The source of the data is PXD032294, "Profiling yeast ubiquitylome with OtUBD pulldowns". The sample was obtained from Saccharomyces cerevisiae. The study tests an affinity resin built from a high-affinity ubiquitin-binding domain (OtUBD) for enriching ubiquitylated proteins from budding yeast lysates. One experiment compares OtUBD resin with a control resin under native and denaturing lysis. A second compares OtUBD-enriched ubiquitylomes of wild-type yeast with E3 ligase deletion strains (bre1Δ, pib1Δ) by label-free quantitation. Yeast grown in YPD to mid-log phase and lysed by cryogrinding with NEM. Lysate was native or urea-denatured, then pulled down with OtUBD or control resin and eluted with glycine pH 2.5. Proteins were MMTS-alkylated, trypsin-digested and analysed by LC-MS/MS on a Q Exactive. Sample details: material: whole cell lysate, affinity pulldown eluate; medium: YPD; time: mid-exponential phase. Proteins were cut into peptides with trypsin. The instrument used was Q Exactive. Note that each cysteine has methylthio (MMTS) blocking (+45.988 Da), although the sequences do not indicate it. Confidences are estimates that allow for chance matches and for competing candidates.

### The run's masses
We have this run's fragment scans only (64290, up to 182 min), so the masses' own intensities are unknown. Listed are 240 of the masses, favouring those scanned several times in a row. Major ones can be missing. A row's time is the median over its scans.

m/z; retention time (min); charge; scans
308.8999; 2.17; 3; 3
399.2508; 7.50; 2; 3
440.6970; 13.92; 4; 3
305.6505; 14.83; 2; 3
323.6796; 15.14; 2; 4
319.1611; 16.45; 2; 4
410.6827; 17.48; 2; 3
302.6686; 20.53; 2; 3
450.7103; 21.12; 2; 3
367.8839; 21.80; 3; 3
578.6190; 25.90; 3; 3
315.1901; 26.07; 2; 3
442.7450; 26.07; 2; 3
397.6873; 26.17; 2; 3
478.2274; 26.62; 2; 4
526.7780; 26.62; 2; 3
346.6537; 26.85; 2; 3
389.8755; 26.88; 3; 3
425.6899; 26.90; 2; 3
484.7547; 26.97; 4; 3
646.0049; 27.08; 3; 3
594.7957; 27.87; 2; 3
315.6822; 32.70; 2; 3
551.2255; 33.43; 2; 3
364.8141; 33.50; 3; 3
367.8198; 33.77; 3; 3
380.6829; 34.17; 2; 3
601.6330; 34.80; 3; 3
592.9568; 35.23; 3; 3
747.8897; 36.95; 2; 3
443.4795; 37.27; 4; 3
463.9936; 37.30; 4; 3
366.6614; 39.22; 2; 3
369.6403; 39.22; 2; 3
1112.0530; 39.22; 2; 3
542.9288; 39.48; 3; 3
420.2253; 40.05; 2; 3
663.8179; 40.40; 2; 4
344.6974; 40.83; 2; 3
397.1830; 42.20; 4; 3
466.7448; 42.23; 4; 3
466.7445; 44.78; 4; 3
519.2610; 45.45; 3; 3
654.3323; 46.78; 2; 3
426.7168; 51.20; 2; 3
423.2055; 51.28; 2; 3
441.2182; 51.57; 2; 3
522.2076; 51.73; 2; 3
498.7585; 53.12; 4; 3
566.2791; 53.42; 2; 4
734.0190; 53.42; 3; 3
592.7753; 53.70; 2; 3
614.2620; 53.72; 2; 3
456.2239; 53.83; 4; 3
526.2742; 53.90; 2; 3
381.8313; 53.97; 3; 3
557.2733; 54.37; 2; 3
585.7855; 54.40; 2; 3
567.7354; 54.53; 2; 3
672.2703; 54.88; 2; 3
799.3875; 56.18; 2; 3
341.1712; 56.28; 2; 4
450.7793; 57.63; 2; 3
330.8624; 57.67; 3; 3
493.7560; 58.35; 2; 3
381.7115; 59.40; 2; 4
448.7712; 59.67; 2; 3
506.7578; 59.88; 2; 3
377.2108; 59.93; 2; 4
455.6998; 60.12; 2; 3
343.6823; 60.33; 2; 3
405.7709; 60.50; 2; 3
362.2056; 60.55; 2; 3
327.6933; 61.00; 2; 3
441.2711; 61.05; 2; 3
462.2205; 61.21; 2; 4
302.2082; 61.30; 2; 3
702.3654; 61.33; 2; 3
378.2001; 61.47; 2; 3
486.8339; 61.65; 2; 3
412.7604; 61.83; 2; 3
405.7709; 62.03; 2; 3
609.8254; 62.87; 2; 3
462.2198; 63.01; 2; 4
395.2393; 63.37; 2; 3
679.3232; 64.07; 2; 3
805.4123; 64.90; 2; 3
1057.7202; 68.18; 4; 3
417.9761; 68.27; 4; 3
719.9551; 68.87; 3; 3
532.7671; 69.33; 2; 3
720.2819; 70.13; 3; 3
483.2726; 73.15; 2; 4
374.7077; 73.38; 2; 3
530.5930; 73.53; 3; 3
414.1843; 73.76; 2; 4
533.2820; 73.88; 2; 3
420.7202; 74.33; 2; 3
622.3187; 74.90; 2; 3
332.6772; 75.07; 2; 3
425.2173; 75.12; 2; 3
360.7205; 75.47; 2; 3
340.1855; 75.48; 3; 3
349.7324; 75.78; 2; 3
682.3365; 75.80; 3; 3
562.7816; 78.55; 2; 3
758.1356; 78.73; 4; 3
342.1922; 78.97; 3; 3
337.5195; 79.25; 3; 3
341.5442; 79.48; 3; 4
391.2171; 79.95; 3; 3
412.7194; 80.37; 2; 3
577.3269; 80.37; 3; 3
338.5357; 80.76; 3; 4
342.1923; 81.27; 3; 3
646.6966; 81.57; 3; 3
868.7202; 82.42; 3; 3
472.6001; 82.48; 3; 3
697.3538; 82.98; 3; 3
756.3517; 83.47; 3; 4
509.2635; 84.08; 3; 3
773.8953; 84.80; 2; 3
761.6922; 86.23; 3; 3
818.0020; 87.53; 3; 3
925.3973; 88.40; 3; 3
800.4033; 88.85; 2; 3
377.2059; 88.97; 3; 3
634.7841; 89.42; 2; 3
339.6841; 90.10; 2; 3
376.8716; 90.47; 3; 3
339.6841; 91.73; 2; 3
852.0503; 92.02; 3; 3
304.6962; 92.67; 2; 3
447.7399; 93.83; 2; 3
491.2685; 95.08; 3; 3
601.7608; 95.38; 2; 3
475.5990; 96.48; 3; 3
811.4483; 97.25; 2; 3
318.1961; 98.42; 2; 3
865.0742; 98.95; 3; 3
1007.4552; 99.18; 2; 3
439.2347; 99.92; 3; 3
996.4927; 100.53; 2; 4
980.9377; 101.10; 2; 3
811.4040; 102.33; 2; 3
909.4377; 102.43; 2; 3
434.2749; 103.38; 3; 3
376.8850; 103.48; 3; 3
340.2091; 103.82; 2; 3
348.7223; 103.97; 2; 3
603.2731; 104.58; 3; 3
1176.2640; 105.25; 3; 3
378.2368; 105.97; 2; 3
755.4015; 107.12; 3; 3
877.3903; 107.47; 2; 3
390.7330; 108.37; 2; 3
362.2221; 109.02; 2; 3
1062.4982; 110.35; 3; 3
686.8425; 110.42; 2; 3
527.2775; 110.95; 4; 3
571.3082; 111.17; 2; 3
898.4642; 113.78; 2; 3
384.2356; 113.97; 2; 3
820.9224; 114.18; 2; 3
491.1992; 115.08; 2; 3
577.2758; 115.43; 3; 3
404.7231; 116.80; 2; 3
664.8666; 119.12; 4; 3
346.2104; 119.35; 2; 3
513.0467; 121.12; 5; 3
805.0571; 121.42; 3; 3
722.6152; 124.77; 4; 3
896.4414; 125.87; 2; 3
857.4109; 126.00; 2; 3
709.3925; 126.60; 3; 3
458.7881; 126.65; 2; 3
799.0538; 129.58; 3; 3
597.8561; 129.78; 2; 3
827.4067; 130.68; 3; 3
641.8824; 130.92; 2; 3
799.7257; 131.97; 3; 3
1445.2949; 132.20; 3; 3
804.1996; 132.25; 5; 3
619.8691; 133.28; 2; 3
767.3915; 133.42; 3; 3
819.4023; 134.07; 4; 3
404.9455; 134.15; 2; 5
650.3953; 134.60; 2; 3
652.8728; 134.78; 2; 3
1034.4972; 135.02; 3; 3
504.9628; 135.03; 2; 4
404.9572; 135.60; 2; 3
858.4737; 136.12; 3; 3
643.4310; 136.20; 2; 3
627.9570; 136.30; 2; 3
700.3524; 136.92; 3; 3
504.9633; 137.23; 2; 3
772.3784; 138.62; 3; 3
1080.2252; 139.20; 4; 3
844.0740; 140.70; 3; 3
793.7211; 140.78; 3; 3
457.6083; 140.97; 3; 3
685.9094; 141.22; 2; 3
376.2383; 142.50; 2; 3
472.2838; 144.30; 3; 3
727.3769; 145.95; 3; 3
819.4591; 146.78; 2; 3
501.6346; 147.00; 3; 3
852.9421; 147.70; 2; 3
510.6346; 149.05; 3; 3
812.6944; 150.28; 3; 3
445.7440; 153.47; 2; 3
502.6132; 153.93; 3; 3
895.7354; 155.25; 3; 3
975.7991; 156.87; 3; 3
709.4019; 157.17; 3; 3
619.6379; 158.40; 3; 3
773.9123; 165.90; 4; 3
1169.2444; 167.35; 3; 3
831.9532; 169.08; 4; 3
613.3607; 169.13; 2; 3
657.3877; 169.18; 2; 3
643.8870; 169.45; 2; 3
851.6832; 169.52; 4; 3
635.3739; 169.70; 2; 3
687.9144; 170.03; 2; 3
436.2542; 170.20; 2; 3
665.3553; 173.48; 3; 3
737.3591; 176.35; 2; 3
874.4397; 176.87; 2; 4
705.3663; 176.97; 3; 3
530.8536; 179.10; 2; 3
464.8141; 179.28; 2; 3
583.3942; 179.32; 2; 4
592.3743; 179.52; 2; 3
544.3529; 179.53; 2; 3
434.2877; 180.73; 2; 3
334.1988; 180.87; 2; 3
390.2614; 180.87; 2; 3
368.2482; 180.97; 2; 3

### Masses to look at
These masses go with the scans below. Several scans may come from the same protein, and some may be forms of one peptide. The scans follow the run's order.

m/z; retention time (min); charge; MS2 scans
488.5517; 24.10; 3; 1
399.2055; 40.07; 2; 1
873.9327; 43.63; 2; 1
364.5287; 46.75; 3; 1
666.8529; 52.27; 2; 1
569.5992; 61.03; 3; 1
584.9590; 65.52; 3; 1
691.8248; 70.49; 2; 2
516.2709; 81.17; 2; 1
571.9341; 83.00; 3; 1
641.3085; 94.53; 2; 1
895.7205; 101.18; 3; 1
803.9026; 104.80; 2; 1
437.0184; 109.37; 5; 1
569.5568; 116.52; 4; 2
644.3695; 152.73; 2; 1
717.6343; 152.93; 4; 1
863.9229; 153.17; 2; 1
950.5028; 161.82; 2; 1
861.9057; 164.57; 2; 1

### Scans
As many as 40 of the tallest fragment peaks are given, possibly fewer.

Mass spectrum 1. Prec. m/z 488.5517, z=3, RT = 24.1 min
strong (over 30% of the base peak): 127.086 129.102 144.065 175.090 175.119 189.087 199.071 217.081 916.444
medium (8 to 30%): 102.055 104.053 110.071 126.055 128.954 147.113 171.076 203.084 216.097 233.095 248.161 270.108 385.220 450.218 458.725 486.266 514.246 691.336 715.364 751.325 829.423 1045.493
Matched peaks:
a2 189.087
b2-H2O 199.071
AM-CO internal 175.090
y8 916.444
y1-H2O 129.102
b2 217.081
AM internal 203.084
b3-H2O 270.108
M immonium 104.053
y7 829.423
y2 248.161
y4 486.266
y9 1045.493
y3 385.220
E immonium 102.055
H immonium 110.071
y1 147.113
y6 715.364
NT internal 216.097
y9-H2O^2 514.246
y8-NH3^2 450.218
y8^2 458.725
Proposed peptide: DTAMESNTQTHTK
Certainty: secure
From: Probable serine/threonine-protein kinase HSL1 (HSL1, P34244)

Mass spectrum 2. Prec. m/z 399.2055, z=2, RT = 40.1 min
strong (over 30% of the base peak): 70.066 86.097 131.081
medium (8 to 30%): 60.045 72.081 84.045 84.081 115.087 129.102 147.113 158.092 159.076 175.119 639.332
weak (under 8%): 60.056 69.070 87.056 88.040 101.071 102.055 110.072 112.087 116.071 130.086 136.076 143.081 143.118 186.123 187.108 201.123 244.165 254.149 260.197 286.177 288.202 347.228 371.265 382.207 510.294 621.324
Matched peaks:
L/I immonium 86.097
a2 131.081
K-NH3 immonium 84.081
y1-H2O 129.102
b2 159.076
a1 60.045
E-H2O immonium 84.045
y1 147.113
y5 639.332
y1-NH3 130.086
y4 510.294
E immonium 102.055
y3 347.228
y2 260.197
Y immonium 136.076
SL internal 201.123
y5-H2O 621.324
Proposed peptide: SAEYSLK
Certainty: secure
From: Nucleoporin NUP120 (NUP120, P35729)

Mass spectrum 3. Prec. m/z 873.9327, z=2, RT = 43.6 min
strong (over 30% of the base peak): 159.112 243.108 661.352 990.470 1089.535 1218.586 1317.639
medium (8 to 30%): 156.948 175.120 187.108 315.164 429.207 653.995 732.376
Matched peaks:
y11 1218.586
y6 661.352
QN internal 243.108
a2 159.112
y10 1089.535
y12 1317.639
y9 990.470
b4 429.207
b3 315.164
b2 187.108
y7 732.376
Proposed peptide: SVQNVEVEEAPSSDKK as its M+1 isotope
Certainty: secure
From: Probable serine/threonine-protein kinase HSL1 (HSL1, P34244)

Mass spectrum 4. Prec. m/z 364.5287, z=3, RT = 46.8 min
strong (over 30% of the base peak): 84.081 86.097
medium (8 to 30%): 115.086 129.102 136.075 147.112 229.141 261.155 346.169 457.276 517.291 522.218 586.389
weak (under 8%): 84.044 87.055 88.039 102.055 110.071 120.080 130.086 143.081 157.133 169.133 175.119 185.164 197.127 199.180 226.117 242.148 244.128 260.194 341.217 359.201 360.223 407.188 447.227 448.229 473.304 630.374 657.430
Matched peaks:
L/I immonium 86.097
K-NH3 immonium 84.081
y1-H2O 129.102
y1 147.112
b4 522.218
y2 261.155
y4 457.276
Y immonium 136.075
y4^2 229.141
y1-NH3 130.086
PV-CO internal 169.133
y3 360.223
PV internal 197.127
y2-NH3 244.128
N immonium 87.055
D immonium 88.039
b3 407.188
Proposed peptide: KYDDLPVNK
Certainty: secure
From: Probable serine/threonine-protein kinase HSL1 (HSL1, P34244)

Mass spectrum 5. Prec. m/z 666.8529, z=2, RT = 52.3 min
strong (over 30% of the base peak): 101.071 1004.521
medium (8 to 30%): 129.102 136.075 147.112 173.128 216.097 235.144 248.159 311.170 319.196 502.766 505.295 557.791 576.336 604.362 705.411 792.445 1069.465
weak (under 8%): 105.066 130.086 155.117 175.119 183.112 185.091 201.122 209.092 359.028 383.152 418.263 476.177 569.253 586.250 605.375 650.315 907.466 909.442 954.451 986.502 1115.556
Matched peaks:
y10 1004.521
Q immonium 101.071
y5 505.295
b3-H2O 311.170
y11-H2O^2 557.791
y8 792.445
y1-H2O 129.102
y6 604.362
y10^2 502.766
y3 319.196
y1 147.112
a2 173.128
y2 248.159
y7 705.411
SQ internal 216.097
y9 907.466
b2-H2O 183.112
y11-NH3 1115.556
y10-H2O 986.502
y4 418.263
b2 201.122
y1-NH3 130.086
Proposed peptide: LSQPDSTVSVATK
Certainty: secure
From: Probable serine/threonine-protein kinase HSL1 (HSL1, P34244)

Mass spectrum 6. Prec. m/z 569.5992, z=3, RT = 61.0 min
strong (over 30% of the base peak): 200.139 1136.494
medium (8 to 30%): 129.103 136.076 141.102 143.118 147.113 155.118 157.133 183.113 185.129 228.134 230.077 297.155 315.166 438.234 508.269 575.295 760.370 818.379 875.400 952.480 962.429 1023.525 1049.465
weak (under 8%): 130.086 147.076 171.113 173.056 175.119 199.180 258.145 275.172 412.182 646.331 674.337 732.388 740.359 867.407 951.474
Matched peaks: none made
Proposed peptide: no confident match

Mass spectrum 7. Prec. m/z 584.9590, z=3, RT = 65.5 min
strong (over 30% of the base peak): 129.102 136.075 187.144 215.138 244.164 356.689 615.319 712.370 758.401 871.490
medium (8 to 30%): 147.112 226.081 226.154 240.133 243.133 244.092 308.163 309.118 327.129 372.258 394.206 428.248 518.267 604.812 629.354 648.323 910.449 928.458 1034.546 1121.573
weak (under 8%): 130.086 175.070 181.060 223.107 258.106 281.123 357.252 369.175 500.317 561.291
Matched peaks:
Y immonium 136.075
y6 758.401
y2 244.164
y1-H2O 129.102
y7 871.490
b3-H2O 327.129
b2-H2O 226.081
y11^2 648.323
b2 244.092
y8 1034.546
y1 147.112
y5 629.354
y3 372.258
y9 1121.573
y10^2 604.812
y2-H2O 226.154
y4 500.317
y9^2 561.291
y1-NH3 130.086
Proposed peptide: ENTLSSSYLEEQKPK
Certainty: secure
From: Probable serine/threonine-protein kinase HSL1 (HSL1, P34244)

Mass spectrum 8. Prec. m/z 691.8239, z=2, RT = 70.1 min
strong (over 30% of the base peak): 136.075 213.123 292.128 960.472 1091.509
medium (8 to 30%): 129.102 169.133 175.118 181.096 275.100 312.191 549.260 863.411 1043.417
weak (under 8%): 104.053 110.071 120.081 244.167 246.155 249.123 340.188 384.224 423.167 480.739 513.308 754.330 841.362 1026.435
Matched peaks:
y9 960.472
b2 292.128
Y immonium 136.075
y10 1091.509
b2-NH3 275.100
y8 863.411
y5 549.260
y1 175.118
y9^2 480.739
y2 246.155
b3 423.167
M immonium 104.053
Proposed peptide: YQMPSNLSSEAR
Certainty: secure
From: Probable serine/threonine-protein kinase HSL1 (HSL1, P34244)

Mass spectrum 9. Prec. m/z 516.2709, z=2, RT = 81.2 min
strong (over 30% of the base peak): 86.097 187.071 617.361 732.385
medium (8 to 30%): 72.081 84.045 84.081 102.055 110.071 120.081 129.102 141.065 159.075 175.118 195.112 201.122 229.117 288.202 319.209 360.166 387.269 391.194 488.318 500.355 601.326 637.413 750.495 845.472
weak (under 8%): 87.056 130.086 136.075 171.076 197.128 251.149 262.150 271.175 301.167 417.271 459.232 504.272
Matched peaks:
L/I immonium 86.097
y6 732.385
y5 617.361
b2 187.071
y1 175.118
y7 845.472
a2 159.075
y4 488.318
SI internal 201.122
ID internal 229.117
E-H2O immonium 84.045
E immonium 102.055
y2 288.202
y2-NH3 271.175
Proposed peptide: GEIDESILR
Certainty: secure
From: Probable serine/threonine-protein kinase HSL1 (HSL1, P34244)

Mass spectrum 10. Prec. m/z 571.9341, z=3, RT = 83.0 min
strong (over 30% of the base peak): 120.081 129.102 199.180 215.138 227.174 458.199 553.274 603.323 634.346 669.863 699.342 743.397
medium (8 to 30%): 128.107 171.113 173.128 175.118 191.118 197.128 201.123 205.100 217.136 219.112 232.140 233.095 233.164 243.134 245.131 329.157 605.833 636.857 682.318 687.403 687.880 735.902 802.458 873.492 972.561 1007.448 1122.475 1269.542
Matched peaks:
F immonium 120.081
y1-H2O 129.102
y9 1122.475
b2 201.123
y10 1269.542
a2 173.128
y8 1007.448
Proposed peptide: VTMLFDEEEEESKK
Certainty: probable
From: Probable serine/threonine-protein kinase HSL1 (HSL1, P34244)
Probably co-isolated: ELPTAQTVAAKPSPFR [z=3] - y1 175.118, b2 243.134, y5 603.323, y7 802.458, y8 873.492, y9 972.561

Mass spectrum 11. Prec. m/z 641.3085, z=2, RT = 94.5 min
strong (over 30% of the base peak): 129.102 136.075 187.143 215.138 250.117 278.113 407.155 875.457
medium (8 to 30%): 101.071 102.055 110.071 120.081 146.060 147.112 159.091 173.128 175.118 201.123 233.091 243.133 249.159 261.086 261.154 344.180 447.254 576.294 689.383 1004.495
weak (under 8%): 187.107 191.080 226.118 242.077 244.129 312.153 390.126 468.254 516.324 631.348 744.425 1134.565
Matched peaks:
a2 250.117
Y immonium 136.075
IE-CO internal 215.138
y7 875.457
b2 278.113
y1-H2O 129.102
b3 407.155
y6 689.383
W immonium 159.091
y5 576.294
y4 447.254
y2 261.154
b2-NH3 261.086
y8 1004.495
y1 147.112
E immonium 102.055
IE internal 243.133
SV internal 187.107
y2-NH3 244.129
b3-NH3 390.126
Proposed peptide: NYEWIESVNK
Certainty: secure
From: Nucleoporin NUP120 (NUP120, P35729)

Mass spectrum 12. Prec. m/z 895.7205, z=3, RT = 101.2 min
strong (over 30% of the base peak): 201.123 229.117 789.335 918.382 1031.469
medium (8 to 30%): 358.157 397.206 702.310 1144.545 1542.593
Matched peaks:
a2 201.123
y9 1031.469
y8 918.382
y7 789.335
b2 229.117
y10 1144.545
b3 358.157
y3 397.206
y6 702.310
Proposed peptide: DLEEDQDGHTSQADILESSMSYSK
Certainty: probable
From: Probable serine/threonine-protein kinase HSL1 (HSL1, P34244)

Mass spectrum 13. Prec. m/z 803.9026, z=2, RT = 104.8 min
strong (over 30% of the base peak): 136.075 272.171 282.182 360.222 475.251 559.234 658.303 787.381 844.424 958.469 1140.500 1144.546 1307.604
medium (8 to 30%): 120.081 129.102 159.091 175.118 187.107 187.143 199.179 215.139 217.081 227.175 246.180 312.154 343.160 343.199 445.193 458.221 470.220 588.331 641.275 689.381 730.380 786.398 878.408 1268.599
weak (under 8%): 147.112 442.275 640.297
Matched peaks:
y10 1144.546
y9 958.469
y2 272.171
b3-H2O 282.182
Y immonium 136.075
y8 844.424
y11 1307.604
W immonium 159.091
y7 730.380
b2 187.107
y1 175.118
y4 442.275
Proposed peptide: VSLYWNNNSSGIPR
Certainty: secure
From: Probable serine/threonine-protein kinase HSL1 (HSL1, P34244)

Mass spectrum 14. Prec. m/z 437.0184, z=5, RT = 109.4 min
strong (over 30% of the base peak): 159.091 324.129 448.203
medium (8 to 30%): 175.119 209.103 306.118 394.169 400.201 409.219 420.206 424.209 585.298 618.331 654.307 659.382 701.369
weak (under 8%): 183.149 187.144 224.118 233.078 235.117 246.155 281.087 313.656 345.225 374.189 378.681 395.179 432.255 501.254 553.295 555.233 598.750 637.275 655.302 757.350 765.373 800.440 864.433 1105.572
Matched peaks:
W immonium 159.091
b4 448.203
y5 618.331
y10^2 585.298
y1 175.119
y6-CH4SO 701.369
a4 420.206
y7-NH3^2 424.209
y4 432.255
y7 864.433
y6 765.373
y2 246.155
y3 345.225
y7-CH4SO 800.440
y10-CH4SO^2 553.295
y6-H2O^2 374.189
AWH internal 395.179
y8^2 501.254
Proposed peptide: KVACIGAWHPAHVM[Oxidation]WSVAR
Certainty: secure
From: Large ribosomal subunit protein uL3 (RPL3, P14126)

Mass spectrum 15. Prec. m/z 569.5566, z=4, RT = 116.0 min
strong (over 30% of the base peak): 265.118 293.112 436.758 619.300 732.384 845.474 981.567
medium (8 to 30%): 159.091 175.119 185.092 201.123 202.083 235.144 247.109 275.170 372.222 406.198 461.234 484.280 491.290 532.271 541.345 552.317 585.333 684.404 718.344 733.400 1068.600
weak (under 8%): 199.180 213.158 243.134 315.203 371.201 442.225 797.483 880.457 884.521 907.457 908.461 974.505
Matched peaks:
y9 981.567
y5 585.333
y6 684.404
b2 202.083
y9^2 491.290
y10 1068.600
y4 484.280
y3 371.201
b8 880.457
y7 797.483
y8 884.521
Proposed peptide: SNSDLHLLNNVSPSIVTLHSK
Certainty: secure
From: Probable serine/threonine-protein kinase HSL1 (HSL1, P34244)

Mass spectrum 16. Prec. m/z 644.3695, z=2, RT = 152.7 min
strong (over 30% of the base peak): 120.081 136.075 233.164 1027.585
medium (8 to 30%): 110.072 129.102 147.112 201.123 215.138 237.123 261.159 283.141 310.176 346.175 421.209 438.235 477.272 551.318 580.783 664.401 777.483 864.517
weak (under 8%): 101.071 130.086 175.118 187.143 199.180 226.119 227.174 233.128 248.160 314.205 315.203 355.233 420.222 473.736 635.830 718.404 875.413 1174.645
Matched peaks:
F immonium 120.081
a2 233.164
Y immonium 136.075
y8 1027.585
b2 261.159
y7 864.517
y4 551.318
y1-H2O 129.102
y1 147.112
y5 664.401
y6 777.483
y2 310.176
y3 438.235
SL internal 201.123
YSLL internal 477.272
y3-NH3 421.209
y3-H2O 420.222
SLL internal 314.205
LL internal 227.174
LL-CO internal 199.180
y1-NH3 130.086
Q immonium 101.071
y9 1174.645
LLQ internal 355.233
Proposed peptide: LFYSLLLQYK
Certainty: secure
From: Probable serine/threonine-protein kinase HSL1 (HSL1, P34244)

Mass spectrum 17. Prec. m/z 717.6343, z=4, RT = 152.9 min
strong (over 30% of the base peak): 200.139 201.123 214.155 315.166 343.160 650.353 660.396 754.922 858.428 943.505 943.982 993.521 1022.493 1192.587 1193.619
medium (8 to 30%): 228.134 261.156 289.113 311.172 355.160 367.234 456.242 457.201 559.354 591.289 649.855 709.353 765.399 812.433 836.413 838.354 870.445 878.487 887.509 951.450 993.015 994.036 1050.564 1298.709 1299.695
Matched peaks:
y17^2 943.505
y14^2 754.922
b2 201.123
y8 858.428
LND internal 343.160
y12^2 13C 650.353
b3 315.166
y12 1298.709
y12^2 649.855
y18^2 993.015
y15^2 812.433
y2 261.156
NLND internal 457.201
LNDL internal 456.242
Proposed peptide: SLNLNDLLVFDDPLPSKKPASENVNK
Certainty: probable
From: Probable serine/threonine-protein kinase HSL1 (HSL1, P34244)

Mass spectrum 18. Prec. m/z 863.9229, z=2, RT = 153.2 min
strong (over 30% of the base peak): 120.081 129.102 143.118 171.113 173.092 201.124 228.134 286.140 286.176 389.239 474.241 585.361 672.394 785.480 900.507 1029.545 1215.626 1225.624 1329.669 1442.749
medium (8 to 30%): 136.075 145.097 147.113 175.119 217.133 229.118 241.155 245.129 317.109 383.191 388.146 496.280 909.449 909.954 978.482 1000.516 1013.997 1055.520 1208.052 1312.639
Matched peaks:
F immonium 120.081
y11 1225.624
y1-H2O 129.102
y9 1055.520
b4 388.146
b3 317.109
y1 147.113
Proposed peptide: DSNALGISQSLQSMFK as its M+1 isotope
Certainty: favoured
From: Probable serine/threonine-protein kinase HSL1 (HSL1, P34244), if the peptide is right

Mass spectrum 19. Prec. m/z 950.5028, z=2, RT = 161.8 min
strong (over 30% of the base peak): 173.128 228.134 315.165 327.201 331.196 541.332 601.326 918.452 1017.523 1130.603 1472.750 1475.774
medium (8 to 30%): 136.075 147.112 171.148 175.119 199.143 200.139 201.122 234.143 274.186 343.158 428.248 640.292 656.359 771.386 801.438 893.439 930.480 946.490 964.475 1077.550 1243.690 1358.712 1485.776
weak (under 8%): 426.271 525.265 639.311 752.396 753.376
Compared with scan 17, the neutral mass is about 967.52 Da lighter. Shared peaks include that scan's b2 and b3. Shifted by that mass: scan 17's y12 to 331.196 (y3 here).
Matched peaks:
y3 331.196
y5 541.332
y9 1017.523
y8 918.452
b3 315.165
y10 1130.603
a2 173.128
y13 1472.750
LN internal 228.134
b2 201.122
y12 1358.712
b6-NH3 640.292
y6 656.359
y11 1243.690
LN-CO internal 200.139
y7 771.386
y2 234.143
LND internal 343.158
y1 147.112
b4 428.248
b6-H2O 639.311
b5-NH3 525.265
y4-H2O 426.271
b7-H2O 752.396
b7-NH3 753.376
Proposed peptide: SLNLNDLLVFDDPLPSK
Certainty: secure
From: Probable serine/threonine-protein kinase HSL1 (HSL1, P34244)
Probably co-isolated: ANFDEFESALNNKNDLVHCPSITLFESIPTEVR [z=4] - y1 175.119, y2 274.186, y5 601.326, y7 801.438, y8 930.480, y9 1077.550

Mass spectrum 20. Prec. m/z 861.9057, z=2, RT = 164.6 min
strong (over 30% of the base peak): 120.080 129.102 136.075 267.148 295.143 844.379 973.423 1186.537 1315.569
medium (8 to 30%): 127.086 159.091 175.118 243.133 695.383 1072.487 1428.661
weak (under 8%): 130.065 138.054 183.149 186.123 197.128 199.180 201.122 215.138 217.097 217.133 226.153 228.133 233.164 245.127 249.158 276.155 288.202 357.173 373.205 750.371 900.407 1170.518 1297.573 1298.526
Matched peaks:
F immonium 120.080
y7 973.423
a2 267.148
b2 295.143
y6 844.379
y9 1186.537
Y immonium 136.075
y10 1315.569
y5 695.383
y8 1072.487
y11 1428.661
LE internal 243.133
y1 175.118
LE-CO internal 215.138
y10-H2O 1297.573
PF internal 245.127
LEN internal 357.173
y2 288.202
PF-CO internal 217.133
b6 750.371
Proposed peptide: FFLENVECPFYLR
Certainty: secure
From: Nucleoporin NUP120 (NUP120, P35729)

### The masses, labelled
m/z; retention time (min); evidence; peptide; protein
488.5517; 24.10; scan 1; DTAMESNTQTHTK; HSL1
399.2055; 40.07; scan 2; SAEYSLK; NUP120
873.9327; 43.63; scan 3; SVQNVEVEEAPSSDKK as its M+1 isotope; HSL1
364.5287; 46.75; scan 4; KYDDLPVNK; HSL1
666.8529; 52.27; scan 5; LSQPDSTVSVATK; HSL1
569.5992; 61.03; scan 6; unknown; -
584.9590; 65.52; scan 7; ENTLSSSYLEEQKPK; HSL1
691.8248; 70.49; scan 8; YQMPSNLSSEAR; HSL1
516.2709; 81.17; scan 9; GEIDESILR; HSL1
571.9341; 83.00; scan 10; VTMLFDEEEEESKK; HSL1
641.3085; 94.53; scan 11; NYEWIESVNK; NUP120
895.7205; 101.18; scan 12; DLEEDQDGHTSQADILESSMSYSK; HSL1
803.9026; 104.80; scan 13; VSLYWNNNSSGIPR; HSL1
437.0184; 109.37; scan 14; KVACIGAWHPAHVM[Oxidation]WSVAR; RPL3
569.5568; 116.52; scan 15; SNSDLHLLNNVSPSIVTLHSK; HSL1
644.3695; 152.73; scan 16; LFYSLLLQYK; HSL1
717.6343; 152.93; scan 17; SLNLNDLLVFDDPLPSKKPASENVNK; HSL1
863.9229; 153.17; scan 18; DSNALGISQSLQSMFK as its M+1 isotope (uncertain); HSL1, if the peptide is right
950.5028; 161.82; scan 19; SLNLNDLLVFDDPLPSK; HSL1
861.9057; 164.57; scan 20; FFLENVECPFYLR; NUP120

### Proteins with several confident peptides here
- Scans 1, 3, 4, 5, 7, 8, 9, 10, 12, 13, 15, 16, 17 and 19: 14 peptides of Probable serine/threonine-protein kinase HSL1 (HSL1, P34244). These scans cover residues 56-68, 332-343, 371-379, 394-423, 451-460, 685-710, 813-827, 1194-1207, 1257-1280, 1294-1307, 1363-1375 and 1381-1396 of its 1518 residues. Scan 18 may belong here too.
- Scans 2, 11 and 20: 3 peptides of Nucleoporin NUP120 (NUP120, P35729). These scans cover residues 375-384, 739-751 and 848-854 of its 1037 residues.